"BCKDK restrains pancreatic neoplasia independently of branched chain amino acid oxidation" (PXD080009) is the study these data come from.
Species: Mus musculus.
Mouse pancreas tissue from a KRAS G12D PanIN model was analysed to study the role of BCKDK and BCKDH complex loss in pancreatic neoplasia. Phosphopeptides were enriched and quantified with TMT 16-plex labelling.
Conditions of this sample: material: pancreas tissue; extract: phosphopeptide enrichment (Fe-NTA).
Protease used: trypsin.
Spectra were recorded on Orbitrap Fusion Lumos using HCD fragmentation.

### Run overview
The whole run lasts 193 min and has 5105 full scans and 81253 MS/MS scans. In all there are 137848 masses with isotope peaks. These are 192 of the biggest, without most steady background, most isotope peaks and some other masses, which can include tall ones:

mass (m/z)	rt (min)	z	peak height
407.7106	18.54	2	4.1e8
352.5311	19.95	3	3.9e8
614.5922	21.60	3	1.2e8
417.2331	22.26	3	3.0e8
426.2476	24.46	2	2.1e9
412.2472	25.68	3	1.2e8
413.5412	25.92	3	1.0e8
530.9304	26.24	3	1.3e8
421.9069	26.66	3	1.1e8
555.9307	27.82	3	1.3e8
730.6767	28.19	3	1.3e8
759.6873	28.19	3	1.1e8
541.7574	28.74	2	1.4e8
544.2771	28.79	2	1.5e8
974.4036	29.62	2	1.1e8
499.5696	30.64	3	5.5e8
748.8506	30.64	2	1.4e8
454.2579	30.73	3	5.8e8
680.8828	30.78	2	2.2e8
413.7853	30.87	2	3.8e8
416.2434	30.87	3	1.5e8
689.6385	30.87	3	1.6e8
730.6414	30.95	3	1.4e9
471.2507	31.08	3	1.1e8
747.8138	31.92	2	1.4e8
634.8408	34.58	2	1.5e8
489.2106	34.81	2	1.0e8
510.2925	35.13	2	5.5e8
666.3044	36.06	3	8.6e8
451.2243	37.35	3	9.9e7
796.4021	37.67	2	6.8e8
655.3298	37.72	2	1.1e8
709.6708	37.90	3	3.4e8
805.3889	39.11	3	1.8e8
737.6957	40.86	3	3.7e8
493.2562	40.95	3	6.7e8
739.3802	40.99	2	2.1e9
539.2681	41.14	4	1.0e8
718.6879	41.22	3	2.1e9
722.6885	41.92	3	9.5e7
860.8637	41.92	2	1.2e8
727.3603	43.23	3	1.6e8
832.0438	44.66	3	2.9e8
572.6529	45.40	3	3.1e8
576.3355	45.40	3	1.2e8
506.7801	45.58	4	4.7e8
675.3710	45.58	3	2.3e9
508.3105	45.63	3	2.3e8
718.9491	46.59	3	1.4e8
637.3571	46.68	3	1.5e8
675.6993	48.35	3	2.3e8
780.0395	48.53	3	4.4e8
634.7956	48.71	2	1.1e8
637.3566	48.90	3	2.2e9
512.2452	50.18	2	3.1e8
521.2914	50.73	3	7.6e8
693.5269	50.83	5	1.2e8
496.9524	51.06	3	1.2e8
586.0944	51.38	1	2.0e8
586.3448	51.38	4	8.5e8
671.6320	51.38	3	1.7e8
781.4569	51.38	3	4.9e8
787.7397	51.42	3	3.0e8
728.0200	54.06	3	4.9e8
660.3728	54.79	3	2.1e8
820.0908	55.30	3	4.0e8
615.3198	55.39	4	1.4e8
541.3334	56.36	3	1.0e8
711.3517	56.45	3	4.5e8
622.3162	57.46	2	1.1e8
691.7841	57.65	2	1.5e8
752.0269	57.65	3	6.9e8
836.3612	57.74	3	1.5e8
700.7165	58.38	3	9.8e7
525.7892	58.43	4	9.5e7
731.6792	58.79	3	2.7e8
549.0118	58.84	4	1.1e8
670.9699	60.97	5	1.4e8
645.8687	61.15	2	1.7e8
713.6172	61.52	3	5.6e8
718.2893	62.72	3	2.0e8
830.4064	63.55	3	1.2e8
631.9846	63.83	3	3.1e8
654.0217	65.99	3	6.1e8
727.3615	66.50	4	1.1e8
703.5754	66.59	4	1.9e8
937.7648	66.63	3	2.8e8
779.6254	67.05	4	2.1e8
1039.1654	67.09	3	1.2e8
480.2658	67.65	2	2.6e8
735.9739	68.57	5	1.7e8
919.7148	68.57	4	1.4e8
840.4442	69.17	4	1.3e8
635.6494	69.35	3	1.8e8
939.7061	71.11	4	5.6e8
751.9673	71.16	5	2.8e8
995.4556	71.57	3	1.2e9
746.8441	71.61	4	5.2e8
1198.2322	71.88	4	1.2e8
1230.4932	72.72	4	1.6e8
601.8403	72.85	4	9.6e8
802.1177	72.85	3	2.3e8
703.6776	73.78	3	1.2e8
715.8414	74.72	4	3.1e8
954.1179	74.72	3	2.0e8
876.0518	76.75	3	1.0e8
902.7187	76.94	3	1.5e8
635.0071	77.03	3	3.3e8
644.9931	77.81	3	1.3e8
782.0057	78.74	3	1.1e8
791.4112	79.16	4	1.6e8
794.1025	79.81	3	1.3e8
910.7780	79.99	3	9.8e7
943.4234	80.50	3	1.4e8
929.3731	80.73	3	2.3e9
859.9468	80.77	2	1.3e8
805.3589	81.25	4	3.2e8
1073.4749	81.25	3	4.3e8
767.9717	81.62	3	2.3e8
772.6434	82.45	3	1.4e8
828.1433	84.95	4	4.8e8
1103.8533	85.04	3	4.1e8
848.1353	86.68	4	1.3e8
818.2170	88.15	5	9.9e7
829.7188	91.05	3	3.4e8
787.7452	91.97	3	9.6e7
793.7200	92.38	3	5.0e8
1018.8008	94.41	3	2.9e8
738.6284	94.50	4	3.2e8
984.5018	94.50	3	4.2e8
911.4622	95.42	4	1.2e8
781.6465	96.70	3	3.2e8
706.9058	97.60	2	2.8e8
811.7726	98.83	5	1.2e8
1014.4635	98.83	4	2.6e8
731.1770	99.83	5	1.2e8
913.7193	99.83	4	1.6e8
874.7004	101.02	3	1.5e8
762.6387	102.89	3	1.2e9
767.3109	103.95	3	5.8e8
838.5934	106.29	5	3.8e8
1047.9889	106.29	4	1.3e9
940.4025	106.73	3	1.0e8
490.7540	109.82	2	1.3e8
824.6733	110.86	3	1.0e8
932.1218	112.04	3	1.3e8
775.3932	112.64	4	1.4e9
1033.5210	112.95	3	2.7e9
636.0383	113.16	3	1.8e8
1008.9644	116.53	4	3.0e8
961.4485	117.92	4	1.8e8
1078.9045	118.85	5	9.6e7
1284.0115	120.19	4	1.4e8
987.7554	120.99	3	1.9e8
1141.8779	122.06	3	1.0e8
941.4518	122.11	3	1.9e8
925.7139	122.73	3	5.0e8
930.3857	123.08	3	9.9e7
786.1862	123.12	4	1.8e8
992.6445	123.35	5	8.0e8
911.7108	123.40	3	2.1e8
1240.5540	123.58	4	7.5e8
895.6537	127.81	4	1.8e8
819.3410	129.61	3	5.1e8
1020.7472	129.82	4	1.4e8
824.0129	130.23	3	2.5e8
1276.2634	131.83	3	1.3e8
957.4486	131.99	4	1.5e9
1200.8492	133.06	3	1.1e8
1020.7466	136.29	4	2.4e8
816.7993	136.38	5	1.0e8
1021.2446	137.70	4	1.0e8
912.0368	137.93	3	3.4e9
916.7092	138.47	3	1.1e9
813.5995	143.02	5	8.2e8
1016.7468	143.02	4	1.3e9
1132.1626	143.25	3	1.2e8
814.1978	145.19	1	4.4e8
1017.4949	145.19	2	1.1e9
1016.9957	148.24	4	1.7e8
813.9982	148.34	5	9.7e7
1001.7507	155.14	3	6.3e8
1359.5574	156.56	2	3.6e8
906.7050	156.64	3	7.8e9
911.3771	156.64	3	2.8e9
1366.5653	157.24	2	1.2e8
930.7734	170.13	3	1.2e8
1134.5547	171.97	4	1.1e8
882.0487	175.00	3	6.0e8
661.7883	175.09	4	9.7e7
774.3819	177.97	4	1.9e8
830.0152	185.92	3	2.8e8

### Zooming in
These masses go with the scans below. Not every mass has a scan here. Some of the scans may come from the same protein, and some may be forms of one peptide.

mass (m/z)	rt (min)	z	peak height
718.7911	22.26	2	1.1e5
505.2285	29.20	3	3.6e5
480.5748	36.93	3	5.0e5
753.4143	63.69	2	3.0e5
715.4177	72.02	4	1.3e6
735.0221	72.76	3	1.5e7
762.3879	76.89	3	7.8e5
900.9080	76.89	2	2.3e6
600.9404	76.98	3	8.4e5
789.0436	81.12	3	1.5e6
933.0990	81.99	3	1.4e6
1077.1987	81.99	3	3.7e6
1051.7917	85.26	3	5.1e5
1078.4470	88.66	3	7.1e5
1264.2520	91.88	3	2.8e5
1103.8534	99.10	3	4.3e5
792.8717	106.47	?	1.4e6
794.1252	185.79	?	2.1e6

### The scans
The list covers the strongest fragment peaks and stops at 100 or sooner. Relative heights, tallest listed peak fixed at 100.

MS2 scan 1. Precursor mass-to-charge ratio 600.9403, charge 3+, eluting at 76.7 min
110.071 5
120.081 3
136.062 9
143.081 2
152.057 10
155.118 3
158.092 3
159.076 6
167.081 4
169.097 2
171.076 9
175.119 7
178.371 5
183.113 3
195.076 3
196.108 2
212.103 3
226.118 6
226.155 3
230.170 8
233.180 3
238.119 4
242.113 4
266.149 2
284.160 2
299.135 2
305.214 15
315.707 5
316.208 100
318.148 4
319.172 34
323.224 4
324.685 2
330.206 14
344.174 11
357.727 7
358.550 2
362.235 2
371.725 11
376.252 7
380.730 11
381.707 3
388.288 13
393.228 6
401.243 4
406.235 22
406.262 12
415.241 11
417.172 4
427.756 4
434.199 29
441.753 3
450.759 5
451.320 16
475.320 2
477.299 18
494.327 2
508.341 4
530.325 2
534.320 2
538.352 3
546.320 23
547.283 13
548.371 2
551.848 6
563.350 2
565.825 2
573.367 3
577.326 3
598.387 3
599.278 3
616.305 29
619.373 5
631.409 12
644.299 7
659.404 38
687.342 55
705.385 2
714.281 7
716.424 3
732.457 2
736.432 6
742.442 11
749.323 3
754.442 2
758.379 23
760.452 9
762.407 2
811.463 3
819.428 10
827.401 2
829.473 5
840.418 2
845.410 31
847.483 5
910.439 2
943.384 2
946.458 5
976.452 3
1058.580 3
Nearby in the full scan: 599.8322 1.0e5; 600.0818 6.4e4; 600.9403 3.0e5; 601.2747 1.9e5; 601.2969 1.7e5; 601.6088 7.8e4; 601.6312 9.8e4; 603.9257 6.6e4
Match: [+304.2071]-TAS[+79.9663]LTSAAS[+79.9663]IDGSR (prob. 99%)
Fragment matches:
y7-H3PO4: 687.342
b4-H3PO4: 659.404
y3: 319.172
y9-H3PO4: 845.410
y4: 434.199
a3: 616.305
b3-H3PO4: 546.320
y8-H3PO4: 758.379
b2: 477.299
cleaved tag: 305.214
y5: 547.283
b1: 406.262
y7-H3PO4++: 344.174
b5-H3PO4: 760.452
b3: 644.299
y1: 175.119
y6: 714.281
SA internal: 159.076
b6-H3PO4: 847.483
y10-H3PO4: 946.458
y4-NH3: 417.172
y1-NH3: 158.092
y9: 943.384
AA internal: 143.081
b5-H2O: 840.418

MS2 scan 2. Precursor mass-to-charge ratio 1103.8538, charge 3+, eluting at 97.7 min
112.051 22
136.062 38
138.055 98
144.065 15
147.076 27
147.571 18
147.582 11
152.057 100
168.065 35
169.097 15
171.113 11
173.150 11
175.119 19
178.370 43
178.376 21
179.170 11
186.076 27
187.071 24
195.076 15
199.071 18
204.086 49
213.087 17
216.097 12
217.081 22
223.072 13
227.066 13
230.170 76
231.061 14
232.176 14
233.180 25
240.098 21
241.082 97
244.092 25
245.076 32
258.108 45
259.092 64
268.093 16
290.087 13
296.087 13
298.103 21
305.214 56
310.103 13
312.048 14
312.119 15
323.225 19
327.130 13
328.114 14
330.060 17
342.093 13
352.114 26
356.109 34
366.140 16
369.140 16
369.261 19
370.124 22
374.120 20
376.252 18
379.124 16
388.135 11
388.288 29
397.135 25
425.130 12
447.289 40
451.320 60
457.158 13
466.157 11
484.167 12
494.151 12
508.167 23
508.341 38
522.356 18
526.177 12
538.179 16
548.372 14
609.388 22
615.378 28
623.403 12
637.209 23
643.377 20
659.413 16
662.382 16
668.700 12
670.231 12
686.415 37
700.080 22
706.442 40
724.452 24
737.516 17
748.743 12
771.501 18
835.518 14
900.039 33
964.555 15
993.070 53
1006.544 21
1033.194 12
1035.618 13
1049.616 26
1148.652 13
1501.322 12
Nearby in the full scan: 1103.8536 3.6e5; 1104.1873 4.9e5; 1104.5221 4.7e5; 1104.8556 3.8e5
Match: [+304.2071]-K[+304.2071]LEK[+304.2071]EEEEGISQES[+79.9663]S[+79.9663]EEEQ (prob. 40%); alternatively [+304.2071]-K[+304.2071]LEK[+304.2071]EEEEGIS[+79.9663]QES[+79.9663]SEEEQ (prob. 30%); alternatively [+304.2071]-K[+304.2071]LEK[+304.2071]EEEEGIS[+79.9663]QESS[+79.9663]EEEQ (prob. 20%)
The fragments leave the site open.
Fragment matches (first sequence):
y2-NH3: 259.092
cleaved tag: 305.214
b9++: 993.070
y2-H2O: 258.108
b7++: 900.039
y1: 147.076
b10++: 1049.616
b1++: 369.261
b1: 737.516
b8++: 964.555
b6++: 835.518
b12-NH3++: 1148.652
y3-NH3: 388.135

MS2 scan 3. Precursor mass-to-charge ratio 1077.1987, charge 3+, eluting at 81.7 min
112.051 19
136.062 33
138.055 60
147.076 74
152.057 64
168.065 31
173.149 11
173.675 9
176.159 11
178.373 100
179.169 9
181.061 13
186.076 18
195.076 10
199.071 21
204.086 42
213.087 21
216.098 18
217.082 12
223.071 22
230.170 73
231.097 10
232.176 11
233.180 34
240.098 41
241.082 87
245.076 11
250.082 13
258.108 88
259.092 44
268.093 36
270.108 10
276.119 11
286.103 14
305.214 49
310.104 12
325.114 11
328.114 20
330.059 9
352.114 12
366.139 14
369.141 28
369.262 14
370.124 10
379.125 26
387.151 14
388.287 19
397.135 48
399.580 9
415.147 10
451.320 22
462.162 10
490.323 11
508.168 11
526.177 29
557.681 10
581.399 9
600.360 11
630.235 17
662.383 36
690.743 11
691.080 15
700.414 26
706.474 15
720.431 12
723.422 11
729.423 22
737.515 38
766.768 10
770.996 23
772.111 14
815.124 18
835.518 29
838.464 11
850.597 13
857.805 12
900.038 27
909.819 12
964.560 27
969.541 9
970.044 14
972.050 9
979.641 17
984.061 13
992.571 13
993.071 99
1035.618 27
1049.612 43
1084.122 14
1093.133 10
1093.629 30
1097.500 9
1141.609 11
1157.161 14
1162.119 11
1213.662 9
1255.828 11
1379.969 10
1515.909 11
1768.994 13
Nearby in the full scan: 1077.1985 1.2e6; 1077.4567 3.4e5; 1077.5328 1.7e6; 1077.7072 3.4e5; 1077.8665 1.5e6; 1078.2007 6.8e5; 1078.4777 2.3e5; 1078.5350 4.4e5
Match: [+304.2071]-K[+304.2071]LEK[+304.2071]EEEEGISQES[+79.9663]SEEEQ (prob. 55%); alternatively [+304.2071]-K[+304.2071]LEK[+304.2071]EEEEGISQESS[+79.9663]EEEQ (prob. 40%)
The fragments leave the site open.
Fragment matches (first sequence):
b9++: 993.071
y2-H2O: 258.108
y1: 147.076
cleaved tag: 305.214
y2-NH3: 259.092
b10++: 1049.612
b1: 737.515
b6++: 835.518
b8++: 964.560
b7++: 900.038
b5++: 770.996
b3: 979.641
b4++: 706.474
b11-H2O++: 1084.122
b12++: 1157.161
b1++: 369.262
y3-H2O: 387.151
b2: 850.597
b9-H2O++: 984.061
y2: 276.119
b3++: 490.323
b11++: 1093.133

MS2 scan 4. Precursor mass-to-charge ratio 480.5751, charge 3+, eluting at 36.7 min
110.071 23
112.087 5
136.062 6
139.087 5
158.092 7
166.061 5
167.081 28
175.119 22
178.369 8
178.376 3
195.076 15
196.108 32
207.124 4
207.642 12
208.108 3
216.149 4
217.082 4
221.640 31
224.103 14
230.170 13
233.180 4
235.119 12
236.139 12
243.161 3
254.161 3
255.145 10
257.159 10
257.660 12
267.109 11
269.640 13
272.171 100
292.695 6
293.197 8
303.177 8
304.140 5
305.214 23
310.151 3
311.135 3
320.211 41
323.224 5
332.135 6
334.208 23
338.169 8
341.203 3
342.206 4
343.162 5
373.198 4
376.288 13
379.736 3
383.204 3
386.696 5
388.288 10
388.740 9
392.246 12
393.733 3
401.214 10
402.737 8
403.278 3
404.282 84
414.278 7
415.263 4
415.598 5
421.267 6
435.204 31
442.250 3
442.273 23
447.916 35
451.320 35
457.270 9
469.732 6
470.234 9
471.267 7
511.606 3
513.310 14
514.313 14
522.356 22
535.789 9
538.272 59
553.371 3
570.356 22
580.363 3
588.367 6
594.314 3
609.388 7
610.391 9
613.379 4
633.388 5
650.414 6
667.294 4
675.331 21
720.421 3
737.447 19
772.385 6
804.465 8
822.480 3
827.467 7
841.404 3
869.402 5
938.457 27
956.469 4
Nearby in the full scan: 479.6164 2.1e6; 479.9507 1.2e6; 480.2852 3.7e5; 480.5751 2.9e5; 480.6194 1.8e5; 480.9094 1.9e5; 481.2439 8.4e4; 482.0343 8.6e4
Match: [+304.2071]-VPS[+79.9663]PHHEPR (prob. 99%)
Fragment matches:
y2: 272.171
b1: 404.282
y4: 538.272
precursor-H3PO4+++: 447.916
y8-H3PO4: 938.457
cleaved tag: 305.214
imm. H: 110.071
y1: 175.119
b3-H3PO4: 570.356
y5: 675.331
y4++: 269.640
a1: 376.288
PH internal: 235.119
HE internal: 267.109
y2-NH3: 255.145
y3: 401.214
b7-H3PO4++: 535.789
y5++: 338.169
b5-H3PO4: 804.465
b5-H3PO4++: 402.737
y1-NH3: 158.092
b6-H3PO4++: 471.267
y8-H3PO4++: 469.732
y6: 772.385
imm. R-NH3: 112.087
y6++: 386.696
PH-CO internal: 207.124
y7-H3PO4: 841.404
y3-H2O: 383.204
y2-H2O: 254.161

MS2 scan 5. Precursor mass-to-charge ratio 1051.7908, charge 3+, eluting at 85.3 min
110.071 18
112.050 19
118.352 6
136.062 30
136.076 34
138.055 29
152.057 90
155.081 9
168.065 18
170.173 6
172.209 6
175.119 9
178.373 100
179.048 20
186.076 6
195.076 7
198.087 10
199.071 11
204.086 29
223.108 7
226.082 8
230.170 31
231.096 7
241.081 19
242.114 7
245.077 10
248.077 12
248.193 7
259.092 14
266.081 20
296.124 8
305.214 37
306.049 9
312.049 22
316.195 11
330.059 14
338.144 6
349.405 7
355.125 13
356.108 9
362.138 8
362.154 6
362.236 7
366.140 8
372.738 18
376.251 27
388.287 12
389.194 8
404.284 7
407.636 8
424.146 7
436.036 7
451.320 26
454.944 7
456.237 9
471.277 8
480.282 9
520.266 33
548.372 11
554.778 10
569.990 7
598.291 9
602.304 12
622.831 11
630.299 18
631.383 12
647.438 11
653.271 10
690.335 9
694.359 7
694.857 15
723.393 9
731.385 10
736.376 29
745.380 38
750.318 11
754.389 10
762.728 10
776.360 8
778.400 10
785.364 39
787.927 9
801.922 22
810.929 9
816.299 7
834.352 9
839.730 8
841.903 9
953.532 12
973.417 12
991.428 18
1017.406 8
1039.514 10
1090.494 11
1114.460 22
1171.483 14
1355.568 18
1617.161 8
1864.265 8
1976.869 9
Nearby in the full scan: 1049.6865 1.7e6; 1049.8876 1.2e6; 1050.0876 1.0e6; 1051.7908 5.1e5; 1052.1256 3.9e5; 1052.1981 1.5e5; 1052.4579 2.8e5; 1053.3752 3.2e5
Match: [+304.2071]-S[+79.9663]RTLS[+79.9663]QSSESGTLPSGPPGHTMEVSC[+57.0215] (prob. 60%); alternatively [+304.2071]-SRT[+79.9663]LS[+79.9663]QSSESGTLPSGPPGHTMEVSC[+57.0215] (prob. 20%)
The fragments leave the site open.
Fragment matches (first sequence):
y15++: 785.364
cleaved tag: 305.214
b6-H3PO4++: 520.266
y10: 1114.460
y2: 266.081
y1: 179.048
imm. H: 110.071
b5-H2O: 991.428
b4-H3PO4++: 372.738
y13: 1355.568
y11: 1171.483
b3-H3PO4: 631.383
b3-H3PO4++: 316.195
b6-H3PO4: 1039.514
b5-H3PO4++: 456.237
b12-H2O++: 834.352
y9: 1017.406
y15-H2O++: 776.360

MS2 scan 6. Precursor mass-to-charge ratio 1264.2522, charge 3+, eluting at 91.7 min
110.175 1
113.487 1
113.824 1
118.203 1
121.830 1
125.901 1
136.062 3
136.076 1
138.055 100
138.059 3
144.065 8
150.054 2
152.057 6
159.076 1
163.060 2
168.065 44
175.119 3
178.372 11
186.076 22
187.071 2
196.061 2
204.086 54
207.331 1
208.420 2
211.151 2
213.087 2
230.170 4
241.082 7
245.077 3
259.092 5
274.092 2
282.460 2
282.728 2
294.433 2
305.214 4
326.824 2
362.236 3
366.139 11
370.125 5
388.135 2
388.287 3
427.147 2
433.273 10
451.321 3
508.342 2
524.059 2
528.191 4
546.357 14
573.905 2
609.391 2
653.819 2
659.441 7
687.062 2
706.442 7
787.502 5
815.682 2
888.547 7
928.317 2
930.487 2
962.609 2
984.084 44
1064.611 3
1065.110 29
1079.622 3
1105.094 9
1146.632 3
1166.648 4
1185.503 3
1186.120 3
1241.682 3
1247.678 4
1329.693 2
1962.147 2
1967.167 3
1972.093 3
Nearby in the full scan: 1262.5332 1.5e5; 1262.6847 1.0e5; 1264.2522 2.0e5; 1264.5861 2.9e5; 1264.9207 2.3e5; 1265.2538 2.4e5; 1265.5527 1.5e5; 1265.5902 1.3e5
Match: no confident match

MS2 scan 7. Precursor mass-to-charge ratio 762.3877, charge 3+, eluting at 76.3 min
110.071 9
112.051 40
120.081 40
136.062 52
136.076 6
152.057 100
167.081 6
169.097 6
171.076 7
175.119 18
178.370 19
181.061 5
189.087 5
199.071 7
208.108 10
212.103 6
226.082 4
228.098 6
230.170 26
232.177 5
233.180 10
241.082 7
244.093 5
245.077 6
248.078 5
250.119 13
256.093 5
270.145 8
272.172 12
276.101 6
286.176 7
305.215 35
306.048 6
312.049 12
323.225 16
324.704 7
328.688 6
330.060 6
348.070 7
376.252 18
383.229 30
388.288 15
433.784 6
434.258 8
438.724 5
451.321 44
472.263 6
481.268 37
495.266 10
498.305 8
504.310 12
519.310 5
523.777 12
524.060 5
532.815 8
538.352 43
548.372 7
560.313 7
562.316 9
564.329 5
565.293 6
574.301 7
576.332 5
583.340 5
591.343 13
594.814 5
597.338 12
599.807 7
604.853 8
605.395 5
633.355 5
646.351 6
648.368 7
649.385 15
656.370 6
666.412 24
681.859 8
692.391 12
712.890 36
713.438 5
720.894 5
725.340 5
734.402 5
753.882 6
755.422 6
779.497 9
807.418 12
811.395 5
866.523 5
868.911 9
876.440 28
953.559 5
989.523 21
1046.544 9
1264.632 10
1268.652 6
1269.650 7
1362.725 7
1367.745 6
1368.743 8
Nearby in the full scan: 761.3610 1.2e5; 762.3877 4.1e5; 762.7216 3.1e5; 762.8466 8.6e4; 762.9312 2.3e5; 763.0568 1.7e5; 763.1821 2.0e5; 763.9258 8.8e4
Match: [+304.2071]-AQSTDS[+79.9663]LGTSSSLQSK[+304.2071] (prob. 99%)
Fragment matches:
y1: 451.321
y2: 538.352
cleaved tag: 305.215
b6-H3PO4: 876.440
y3: 666.412
b7-H3PO4: 989.523
b1: 376.252
y3-NH3: 649.385
b3: 591.343
b5: 807.418
b2: 504.310
b4: 692.391
y8-H2O++: 562.316
b8-H3PO4: 1046.544
y4: 779.497
y3-H2O++: 324.704
y10++: 656.370
y6: 953.559
y5: 866.523

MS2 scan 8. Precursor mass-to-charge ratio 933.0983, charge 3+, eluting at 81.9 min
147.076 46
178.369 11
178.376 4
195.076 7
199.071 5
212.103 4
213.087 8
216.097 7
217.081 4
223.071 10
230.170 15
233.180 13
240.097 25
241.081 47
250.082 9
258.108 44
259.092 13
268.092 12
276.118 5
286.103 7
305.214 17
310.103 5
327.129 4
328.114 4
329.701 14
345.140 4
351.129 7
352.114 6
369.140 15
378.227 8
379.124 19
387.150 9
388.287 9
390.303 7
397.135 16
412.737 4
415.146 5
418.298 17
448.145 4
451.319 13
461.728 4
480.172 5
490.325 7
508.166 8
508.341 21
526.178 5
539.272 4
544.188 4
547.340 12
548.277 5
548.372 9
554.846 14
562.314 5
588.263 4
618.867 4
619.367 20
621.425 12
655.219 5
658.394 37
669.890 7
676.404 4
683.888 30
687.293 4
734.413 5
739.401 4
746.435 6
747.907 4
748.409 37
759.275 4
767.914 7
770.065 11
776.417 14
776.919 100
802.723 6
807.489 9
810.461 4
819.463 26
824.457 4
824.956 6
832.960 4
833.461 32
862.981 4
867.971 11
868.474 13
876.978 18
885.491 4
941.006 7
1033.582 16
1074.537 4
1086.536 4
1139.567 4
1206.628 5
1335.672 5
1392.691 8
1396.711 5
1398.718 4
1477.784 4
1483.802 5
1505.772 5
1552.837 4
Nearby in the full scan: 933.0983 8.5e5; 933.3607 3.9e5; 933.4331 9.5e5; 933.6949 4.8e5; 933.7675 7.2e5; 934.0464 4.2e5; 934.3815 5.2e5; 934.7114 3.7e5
Match: [+304.2071]-LEK[+304.2071]EEEEGISQES[+79.9663]SEEEQ (prob. 55%); alternatively [+304.2071]-LEK[+304.2071]EEEEGISQESS[+79.9663]EEEQ (prob. 40%)
The fragments leave the site open.
Fragment matches (first sequence):
b8++: 776.919
y1: 147.076
y2-H2O: 258.108
b7++: 748.409
b9++: 833.461
b6++: 683.888
b5++: 619.367
b10++: 876.978
b1: 418.298
cleaved tag: 305.214
b4++: 554.846
y2-NH3: 259.092
b10-H2O++ iso1: 868.474
b2: 547.340
b10-H2O++: 867.971
y3-H2O: 387.150
SQ internal: 216.097
a1: 390.303
b3++: 490.325
b8-H2O++: 767.914
b11++: 941.006
b9-NH3++: 824.956
y2: 276.118
SE-H2O internal: 199.071
SQE-H2O internal: 327.129
b8: 1552.837
SQE internal: 345.140
SE internal: 217.081
b7-H2O++: 739.401
b9-H2O++: 824.457

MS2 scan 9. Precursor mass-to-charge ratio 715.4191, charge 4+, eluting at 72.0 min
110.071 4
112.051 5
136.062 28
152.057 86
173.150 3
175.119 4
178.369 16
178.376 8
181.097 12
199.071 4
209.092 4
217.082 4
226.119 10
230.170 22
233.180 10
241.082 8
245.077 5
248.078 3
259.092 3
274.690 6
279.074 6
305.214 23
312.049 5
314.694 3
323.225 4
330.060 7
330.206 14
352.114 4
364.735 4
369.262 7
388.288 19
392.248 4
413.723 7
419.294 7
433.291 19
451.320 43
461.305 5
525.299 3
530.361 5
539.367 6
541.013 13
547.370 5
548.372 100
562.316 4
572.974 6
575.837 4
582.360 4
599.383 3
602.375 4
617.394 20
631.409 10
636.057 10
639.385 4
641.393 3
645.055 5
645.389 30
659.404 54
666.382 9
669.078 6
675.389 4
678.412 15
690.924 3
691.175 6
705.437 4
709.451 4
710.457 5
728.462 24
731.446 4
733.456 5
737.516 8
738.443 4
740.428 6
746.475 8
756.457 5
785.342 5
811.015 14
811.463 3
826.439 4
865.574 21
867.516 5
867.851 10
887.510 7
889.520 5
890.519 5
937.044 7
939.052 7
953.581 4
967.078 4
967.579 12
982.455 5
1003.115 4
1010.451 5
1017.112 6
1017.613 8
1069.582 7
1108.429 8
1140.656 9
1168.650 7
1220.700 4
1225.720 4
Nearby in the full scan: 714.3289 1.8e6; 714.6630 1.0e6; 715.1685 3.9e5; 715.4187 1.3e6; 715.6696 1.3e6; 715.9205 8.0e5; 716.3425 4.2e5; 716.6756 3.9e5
Match: [+304.2071]-K[+304.2071]QPPK[+304.2071]EPSEVPT[+79.9663]PK[+304.2071] (prob. 99%)
Fragment matches:
y2: 548.372
PK[+304.2071]E internal: 659.404
y1: 451.320
b9+++: 645.389
y4-H3PO4: 728.462
cleaved tag: 305.214
b2: 865.574
b2++: 433.291
b10+++: 678.412
b6++: 811.015
b6+++: 541.013
b9++: 967.579
y3-H3PO4: 631.409
y8-H3PO4: 1140.656
b1: 737.516
b10++ iso1: 1017.613
y4++: 413.723
b1++: 369.262
precursor-H3PO4++++ iso1: 691.175
b10++: 1017.112
y2++: 274.690
y2-H2O: 530.361
PPK[+304.2071]E internal: 756.457
y4: 826.439
y4-H3PO4++: 364.735
b8+++: 602.375
precursor-H3PO4++++: 690.924
PK[+304.2071]E-H2O internal: 641.393

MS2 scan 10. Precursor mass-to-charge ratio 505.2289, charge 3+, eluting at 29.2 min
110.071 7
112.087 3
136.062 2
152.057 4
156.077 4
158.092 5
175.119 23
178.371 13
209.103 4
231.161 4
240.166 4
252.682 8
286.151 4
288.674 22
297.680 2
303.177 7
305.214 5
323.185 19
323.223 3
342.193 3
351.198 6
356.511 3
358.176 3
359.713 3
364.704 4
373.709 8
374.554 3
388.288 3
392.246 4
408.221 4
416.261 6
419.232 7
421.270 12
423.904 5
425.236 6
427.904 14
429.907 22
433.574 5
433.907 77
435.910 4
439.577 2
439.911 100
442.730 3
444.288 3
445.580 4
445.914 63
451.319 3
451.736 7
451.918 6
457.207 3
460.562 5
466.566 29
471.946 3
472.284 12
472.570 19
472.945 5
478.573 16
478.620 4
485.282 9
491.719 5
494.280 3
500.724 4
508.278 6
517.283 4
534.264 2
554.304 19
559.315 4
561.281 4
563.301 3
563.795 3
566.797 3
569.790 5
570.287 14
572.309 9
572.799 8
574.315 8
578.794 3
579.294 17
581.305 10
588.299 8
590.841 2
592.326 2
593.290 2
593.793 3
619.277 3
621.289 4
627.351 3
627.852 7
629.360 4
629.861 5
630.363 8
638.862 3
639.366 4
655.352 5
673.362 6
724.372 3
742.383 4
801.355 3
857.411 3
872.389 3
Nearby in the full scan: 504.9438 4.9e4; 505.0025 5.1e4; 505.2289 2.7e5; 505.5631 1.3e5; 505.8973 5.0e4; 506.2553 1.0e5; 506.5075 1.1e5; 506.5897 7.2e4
Match: [+304.2071]-RDS[+79.9663]TSS[+79.9663]LQR (prob. 65%); alternatively [+304.2071]-RDS[+79.9663]TS[+79.9663]SLQR (prob. 30%)
The fragments leave the site open.
Fragment matches (first sequence):
y1: 175.119
b2++: 288.674
b3-H3PO4++: 323.185
precursor-H3PO4+++: 472.570
y5-H3PO4: 572.309
y4-H3PO4: 485.282
b4-H3PO4++: 373.709
y2: 303.177
y3: 416.261
y6-H3PO4: 673.362
cleaved tag: 305.214
y1-NH3: 158.092
b2-NH3: 559.315
b6-H3PO4++: 500.724
b1++: 231.161
b8-H3PO4++: 621.289
y2-NH3: 286.151
imm. R-NH3: 112.087
b5-H2O++: 457.207

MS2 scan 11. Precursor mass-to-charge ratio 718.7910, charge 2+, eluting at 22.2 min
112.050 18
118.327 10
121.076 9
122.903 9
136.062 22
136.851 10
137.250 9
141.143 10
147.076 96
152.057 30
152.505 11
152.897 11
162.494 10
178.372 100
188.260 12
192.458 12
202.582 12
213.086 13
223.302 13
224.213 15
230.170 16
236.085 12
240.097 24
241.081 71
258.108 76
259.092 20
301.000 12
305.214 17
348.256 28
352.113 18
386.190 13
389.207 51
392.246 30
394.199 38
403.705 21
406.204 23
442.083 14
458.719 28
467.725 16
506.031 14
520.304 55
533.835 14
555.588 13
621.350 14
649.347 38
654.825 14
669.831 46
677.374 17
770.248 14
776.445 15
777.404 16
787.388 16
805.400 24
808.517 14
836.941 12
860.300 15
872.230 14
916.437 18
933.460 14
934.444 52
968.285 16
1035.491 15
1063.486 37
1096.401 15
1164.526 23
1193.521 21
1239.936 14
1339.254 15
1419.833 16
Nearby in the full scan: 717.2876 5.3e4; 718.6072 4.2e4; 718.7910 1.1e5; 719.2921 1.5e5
Match: [+304.2071]-SQESS[+79.9663]EEEQ (prob. 75%); alternatively [+304.2071]-SQES[+79.9663]SEEEQ (prob. 25%)
The fragments leave the site open.
Fragment matches (first sequence):
y1: 147.076
y2-H2O: 258.108
b2: 520.304
b6-H3PO4: 934.444
b3: 649.347
b7-H3PO4: 1063.486
b1: 392.246
b5-H3PO4: 805.400
y2-NH3: 259.092
cleaved tag: 305.214
a3: 621.350

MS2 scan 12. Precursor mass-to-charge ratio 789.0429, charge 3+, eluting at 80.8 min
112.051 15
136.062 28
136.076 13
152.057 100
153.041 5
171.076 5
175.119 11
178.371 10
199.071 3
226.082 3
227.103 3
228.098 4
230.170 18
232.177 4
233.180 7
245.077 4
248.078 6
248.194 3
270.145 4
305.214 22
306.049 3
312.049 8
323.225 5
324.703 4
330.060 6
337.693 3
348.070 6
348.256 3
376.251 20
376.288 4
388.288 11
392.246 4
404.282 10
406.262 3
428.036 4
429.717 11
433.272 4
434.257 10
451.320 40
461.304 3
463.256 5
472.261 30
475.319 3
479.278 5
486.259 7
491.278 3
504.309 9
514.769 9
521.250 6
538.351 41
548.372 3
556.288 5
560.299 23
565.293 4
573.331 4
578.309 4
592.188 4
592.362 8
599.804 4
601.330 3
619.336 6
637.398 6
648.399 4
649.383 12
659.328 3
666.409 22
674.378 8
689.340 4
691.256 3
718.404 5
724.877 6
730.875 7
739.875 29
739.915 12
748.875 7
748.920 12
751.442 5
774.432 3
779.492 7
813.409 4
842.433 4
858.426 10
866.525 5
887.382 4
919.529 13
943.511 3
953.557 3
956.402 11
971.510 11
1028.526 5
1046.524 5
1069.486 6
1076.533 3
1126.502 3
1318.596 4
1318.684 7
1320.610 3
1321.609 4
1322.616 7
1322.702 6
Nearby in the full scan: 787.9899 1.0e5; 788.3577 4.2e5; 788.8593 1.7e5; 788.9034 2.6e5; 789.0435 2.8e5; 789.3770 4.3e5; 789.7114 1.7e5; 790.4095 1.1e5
Against scan 7, this peptide measures about 79.97 Da heavier. Recurring here: scan 7's b1, b2, y1, y2, y3, y4, y5 and y6. Shifted by that mass: scan 7's b5 to 887.382.
Match: [+304.2071]-AQS[+79.9663]TDS[+79.9663]LGTSSSLQSK[+304.2071] (prob. 80%); alternatively [+304.2071]-AQST[+79.9663]DS[+79.9663]LGTSSSLQSK[+304.2071] (prob. 10%)
The fragments leave the site open.
Fragment matches (first sequence):
y2: 538.351
y1: 451.320
y11++: 739.875
y3: 666.409
cleaved tag: 305.214
b1: 376.251
y3-NH3: 649.383
b6-H3PO4: 956.402
b2: 504.309
b4-H3PO4: 674.378
y4: 779.492
y11-H2O++: 730.875
b7-H3PO4: 1069.486
y5: 866.525
b3-H3PO4: 573.331
y3-H2O: 648.399
y3-H2O++: 324.703
b5: 887.382
a1: 348.256
y6: 953.557
b8-H3PO4: 1126.502

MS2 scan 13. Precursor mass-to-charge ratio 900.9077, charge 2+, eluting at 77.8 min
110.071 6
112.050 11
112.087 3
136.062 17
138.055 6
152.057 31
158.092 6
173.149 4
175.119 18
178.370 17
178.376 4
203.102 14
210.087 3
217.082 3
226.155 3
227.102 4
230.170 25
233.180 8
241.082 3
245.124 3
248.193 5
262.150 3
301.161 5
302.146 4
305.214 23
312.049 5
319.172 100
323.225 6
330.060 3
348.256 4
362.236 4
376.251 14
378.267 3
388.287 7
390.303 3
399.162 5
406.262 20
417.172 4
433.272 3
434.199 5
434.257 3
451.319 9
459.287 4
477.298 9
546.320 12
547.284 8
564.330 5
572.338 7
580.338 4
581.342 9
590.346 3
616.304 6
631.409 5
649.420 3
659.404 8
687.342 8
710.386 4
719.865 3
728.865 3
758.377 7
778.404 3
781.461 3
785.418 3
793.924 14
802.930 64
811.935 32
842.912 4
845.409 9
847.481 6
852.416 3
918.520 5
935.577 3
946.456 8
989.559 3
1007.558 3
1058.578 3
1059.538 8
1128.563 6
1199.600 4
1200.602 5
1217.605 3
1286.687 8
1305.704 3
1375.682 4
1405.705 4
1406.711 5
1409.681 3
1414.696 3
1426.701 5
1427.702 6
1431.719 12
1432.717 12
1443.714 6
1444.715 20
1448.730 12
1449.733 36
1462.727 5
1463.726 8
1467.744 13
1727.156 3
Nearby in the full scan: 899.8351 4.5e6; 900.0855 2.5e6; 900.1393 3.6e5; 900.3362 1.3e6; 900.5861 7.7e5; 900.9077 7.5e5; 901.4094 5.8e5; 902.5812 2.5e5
The same neutral mass as scan 1, at another charge. The peaks in common include that scan's b1, b2, y1, y3, y4 and y5.
Match: [+304.2071]-TAS[+79.9663]LTSAAS[+79.9663]IDGSR (prob. 99%)
Fragment matches:
y3: 319.172
cleaved tag: 305.214
b1: 406.262
y1: 175.119
b3-H3PO4: 546.320
b2: 477.298
y9-H3PO4: 845.409
y7-H3PO4: 687.342
b4-H3PO4: 659.404
y11-H3PO4: 1059.538
y5: 547.284
y10-H3PO4: 946.456
y8-H3PO4: 758.377
a3: 616.304
y1-NH3: 158.092
b6-H3PO4: 847.481
b7-H3PO4: 918.520
y3-H2O: 301.161
y4: 434.199
y4-NH3: 417.172
b2-H2O: 459.287
y3-NH3: 302.146
a1: 378.267
imm. R-NH3: 112.087
y2: 262.150
y2-NH3: 245.124
b8-H3PO4: 989.559

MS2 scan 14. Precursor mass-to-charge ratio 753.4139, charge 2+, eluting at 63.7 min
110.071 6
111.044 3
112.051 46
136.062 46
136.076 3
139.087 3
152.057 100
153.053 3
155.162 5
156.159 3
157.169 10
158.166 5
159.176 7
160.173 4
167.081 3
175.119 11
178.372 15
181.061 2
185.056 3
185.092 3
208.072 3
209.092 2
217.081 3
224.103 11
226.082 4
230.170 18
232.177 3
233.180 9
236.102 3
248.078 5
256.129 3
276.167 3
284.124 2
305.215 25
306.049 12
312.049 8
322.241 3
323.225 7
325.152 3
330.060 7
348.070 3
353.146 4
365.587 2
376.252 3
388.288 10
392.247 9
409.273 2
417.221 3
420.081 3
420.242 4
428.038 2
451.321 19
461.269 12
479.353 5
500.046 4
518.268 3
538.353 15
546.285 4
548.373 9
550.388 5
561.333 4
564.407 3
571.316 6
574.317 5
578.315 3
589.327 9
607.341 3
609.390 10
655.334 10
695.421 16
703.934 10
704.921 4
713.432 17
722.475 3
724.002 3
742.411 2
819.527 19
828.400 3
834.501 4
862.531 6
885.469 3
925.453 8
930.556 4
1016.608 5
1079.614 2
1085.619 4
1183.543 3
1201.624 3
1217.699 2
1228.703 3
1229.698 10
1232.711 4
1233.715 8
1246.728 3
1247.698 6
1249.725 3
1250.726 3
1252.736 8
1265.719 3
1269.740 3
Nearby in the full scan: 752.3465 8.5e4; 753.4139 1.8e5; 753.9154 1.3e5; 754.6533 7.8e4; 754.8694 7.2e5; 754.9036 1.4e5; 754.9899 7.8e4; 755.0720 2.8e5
Match: [+304.2071]-SS[+79.9663]QPLASK[+304.2071] (prob. 90%)
Fragment matches:
cleaved tag: 305.215
y1: 451.321
y5: 819.527
y2: 538.353
b2-H3PO4: 461.269
y3: 609.390
b1: 392.247
b3-H3PO4: 589.327
y7-H3PO4: 1016.608
y6-NH3: 930.556
y4: 722.475

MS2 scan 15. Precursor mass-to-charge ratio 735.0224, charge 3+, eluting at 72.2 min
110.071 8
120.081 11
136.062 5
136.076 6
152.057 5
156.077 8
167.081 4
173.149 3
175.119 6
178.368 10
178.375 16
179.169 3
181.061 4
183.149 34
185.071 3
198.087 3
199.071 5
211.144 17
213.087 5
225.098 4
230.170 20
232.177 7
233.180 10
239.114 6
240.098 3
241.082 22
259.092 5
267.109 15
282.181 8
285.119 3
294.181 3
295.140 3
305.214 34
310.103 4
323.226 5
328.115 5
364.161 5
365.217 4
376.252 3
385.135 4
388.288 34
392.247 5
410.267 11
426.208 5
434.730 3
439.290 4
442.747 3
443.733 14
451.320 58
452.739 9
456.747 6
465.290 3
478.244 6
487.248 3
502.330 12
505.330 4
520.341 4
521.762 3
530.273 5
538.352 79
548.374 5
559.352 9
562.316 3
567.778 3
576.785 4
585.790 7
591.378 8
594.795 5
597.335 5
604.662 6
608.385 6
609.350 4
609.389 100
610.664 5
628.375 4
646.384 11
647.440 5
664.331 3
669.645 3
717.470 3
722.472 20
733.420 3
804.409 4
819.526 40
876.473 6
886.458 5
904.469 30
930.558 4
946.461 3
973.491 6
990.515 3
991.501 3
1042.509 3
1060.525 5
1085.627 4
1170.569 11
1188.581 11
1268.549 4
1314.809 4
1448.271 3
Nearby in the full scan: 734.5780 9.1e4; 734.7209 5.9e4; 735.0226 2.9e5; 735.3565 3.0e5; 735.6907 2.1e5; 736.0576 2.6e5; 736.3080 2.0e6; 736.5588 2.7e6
Compared with scan 14, this peptide measures about 697.23 Da heavier. The peaks in common include scan 14's y1, y2, y3, y4 and y5.
Match: [+42.0106]-SES[+79.9663]GSK[+304.2071]SS[+79.9663]QPLASK[+304.2071] (prob. 55%); alternatively [+42.0106]-SESGS[+79.9663]K[+304.2071]SS[+79.9663]QPLASK[+304.2071] (prob. 15%); alternatively [+42.0106]-S[+79.9663]ESGSK[+304.2071]SS[+79.9663]QPLASK[+304.2071] (prob. 15%)
The fragments leave the site open.
Fragment matches (first sequence):
y3: 609.389
y2: 538.352
y1: 451.320
y5: 819.526
PL-CO internal: 183.149
cleaved tag: 305.214
b6-H3PO4: 904.469
b2-H2O: 241.082
y4: 722.472
PL internal: 211.144
y5++: 410.267
b6-H3PO4++: 452.739
y3-H2O: 591.378
PLA internal: 282.181
b3-H3PO4: 328.115
b2: 259.092
y2-H2O: 520.341
b4-H3PO4: 385.135
y6-NH3: 930.558
b7-H3PO4: 991.501
y6-H2O++: 465.290

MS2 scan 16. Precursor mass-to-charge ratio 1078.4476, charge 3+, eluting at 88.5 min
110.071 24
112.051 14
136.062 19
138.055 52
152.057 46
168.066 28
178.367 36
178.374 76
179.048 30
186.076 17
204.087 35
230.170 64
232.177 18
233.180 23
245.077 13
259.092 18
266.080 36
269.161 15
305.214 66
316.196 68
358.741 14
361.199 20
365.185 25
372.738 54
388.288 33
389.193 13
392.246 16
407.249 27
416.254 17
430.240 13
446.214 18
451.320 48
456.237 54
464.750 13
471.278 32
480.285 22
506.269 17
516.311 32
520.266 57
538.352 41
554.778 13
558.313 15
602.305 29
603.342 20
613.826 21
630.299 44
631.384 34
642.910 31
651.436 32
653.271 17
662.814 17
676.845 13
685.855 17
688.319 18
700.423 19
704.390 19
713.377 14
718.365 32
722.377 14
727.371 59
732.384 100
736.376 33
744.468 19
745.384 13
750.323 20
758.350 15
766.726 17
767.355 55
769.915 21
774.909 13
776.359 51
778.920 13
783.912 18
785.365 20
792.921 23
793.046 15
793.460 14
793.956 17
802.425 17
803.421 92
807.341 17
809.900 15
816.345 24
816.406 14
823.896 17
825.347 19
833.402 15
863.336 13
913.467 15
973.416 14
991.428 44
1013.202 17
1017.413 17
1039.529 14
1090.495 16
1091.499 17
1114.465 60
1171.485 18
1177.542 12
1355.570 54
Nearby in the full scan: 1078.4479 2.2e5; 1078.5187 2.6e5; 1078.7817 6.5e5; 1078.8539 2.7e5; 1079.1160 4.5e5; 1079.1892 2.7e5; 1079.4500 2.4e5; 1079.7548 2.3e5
Match: [+304.2071]-SRT[+79.9663]LS[+79.9663]QSS[+79.9663]ESGTLPSGPPGHTMEVSC[+57.0215] (prob. 30%); alternatively [+304.2071]-SRT[+79.9663]LS[+79.9663]QSSES[+79.9663]GTLPSGPPGHTMEVSC[+57.0215] (prob. 25%); alternatively [+304.2071]-SRT[+79.9663]LS[+79.9663]QSSESGT[+79.9663]LPSGPPGHTMEVSC[+57.0215] (prob. 15%); alternatively [+304.2071]-SRT[+79.9663]LS[+79.9663]QS[+79.9663]SESGTLPSGPPGHTMEVSC[+57.0215] (prob. 15%)
The fragments leave the site open.
Fragment matches (first sequence):
b3-H3PO4++: 316.196
cleaved tag: 305.214
y10: 1114.465
b6-H3PO4++: 520.266
b5-H3PO4++: 456.237
y13: 1355.570
b4-H3PO4++: 372.738
b5-H2O: 991.428
y2: 266.080
b3-H3PO4: 631.384
y1: 179.048
b3++: 365.185
imm. H: 110.071
b4-H3PO4: 744.468
y11: 1171.485
y9: 1017.413
PGHTME internal: 653.271
b1: 392.246
b6-H3PO4: 1039.529
y7: 863.336
PPGH internal: 389.193

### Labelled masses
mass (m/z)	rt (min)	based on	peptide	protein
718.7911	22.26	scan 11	[+304.2071]-SQESS[+79.9663]EEEQ (site uncertain)	Hmga1
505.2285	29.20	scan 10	[+304.2071]-RDS[+79.9663]TSS[+79.9663]LQR (site uncertain)	Rhbdf1
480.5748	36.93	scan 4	[+304.2071]-VPS[+79.9663]PHHEPR	Rhbdf1
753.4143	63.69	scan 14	[+304.2071]-SS[+79.9663]QPLASK[+304.2071]	Hmga1
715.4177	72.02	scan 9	[+304.2071]-K[+304.2071]QPPK[+304.2071]EPSEVPT[+79.9663]PK[+304.2071]	a variant or close relative of Hmga1
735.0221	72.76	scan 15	[+42.0106]-SES[+79.9663]GSK[+304.2071]SS[+79.9663]QPLASK[+304.2071] (site uncertain)	Hmga1
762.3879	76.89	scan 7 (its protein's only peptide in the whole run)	[+304.2071]-AQSTDS[+79.9663]LGTSSSLQSK[+304.2071]	Rabep1 (rests on one peptide)
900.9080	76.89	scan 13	[+304.2071]-TAS[+79.9663]LTSAAS[+79.9663]IDGSR	Ndrg2
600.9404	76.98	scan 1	[+304.2071]-TAS[+79.9663]LTSAAS[+79.9663]IDGSR	Ndrg2
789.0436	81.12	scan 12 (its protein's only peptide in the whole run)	[+304.2071]-AQS[+79.9663]TDS[+79.9663]LGTSSSLQSK[+304.2071] (site uncertain)	Rabep1 (rests on one peptide)
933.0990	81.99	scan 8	[+304.2071]-LEK[+304.2071]EEEEGISQES[+79.9663]SEEEQ (site uncertain)	Hmga1
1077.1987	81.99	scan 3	[+304.2071]-K[+304.2071]LEK[+304.2071]EEEEGISQES[+79.9663]SEEEQ (site uncertain)	Hmga1
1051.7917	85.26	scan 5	[+304.2071]-S[+79.9663]RTLS[+79.9663]QSSESGTLPSGPPGHTMEVSC[+57.0215] (uncertain)	Ndrg2, if the peptide is right
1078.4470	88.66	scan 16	[+304.2071]-SRT[+79.9663]LS[+79.9663]QSS[+79.9663]ESGTLPSGPPGHTMEVSC[+57.0215] (site uncertain)	Ndrg2
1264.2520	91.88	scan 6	unlabelled	-
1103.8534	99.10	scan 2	[+304.2071]-K[+304.2071]LEK[+304.2071]EEEEGISQES[+79.9663]S[+79.9663]EEEQ (site uncertain)	Hmga1
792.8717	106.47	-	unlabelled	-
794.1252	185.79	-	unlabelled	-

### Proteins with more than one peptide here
- Scans 1, 13 and 16: 2 peptides of Protein NDRG2 (Ndrg2, Q9QYG0). These scans cover residues 330-343 and 346-371 of its 371 residues. Scan 5 may belong here too.
- Scans 2, 3, 8, 9, 11, 14 and 15: 6 peptides of High mobility group protein HMG-I/HMG-Y (Hmga1, P17095) or of its close relatives.
- Scans 4 and 10: 2 peptides of Inactive rhomboid protein 1 (Rhbdf1, Q6PIX5). These scans cover residues 6-14 and 59-67 of its 856 residues.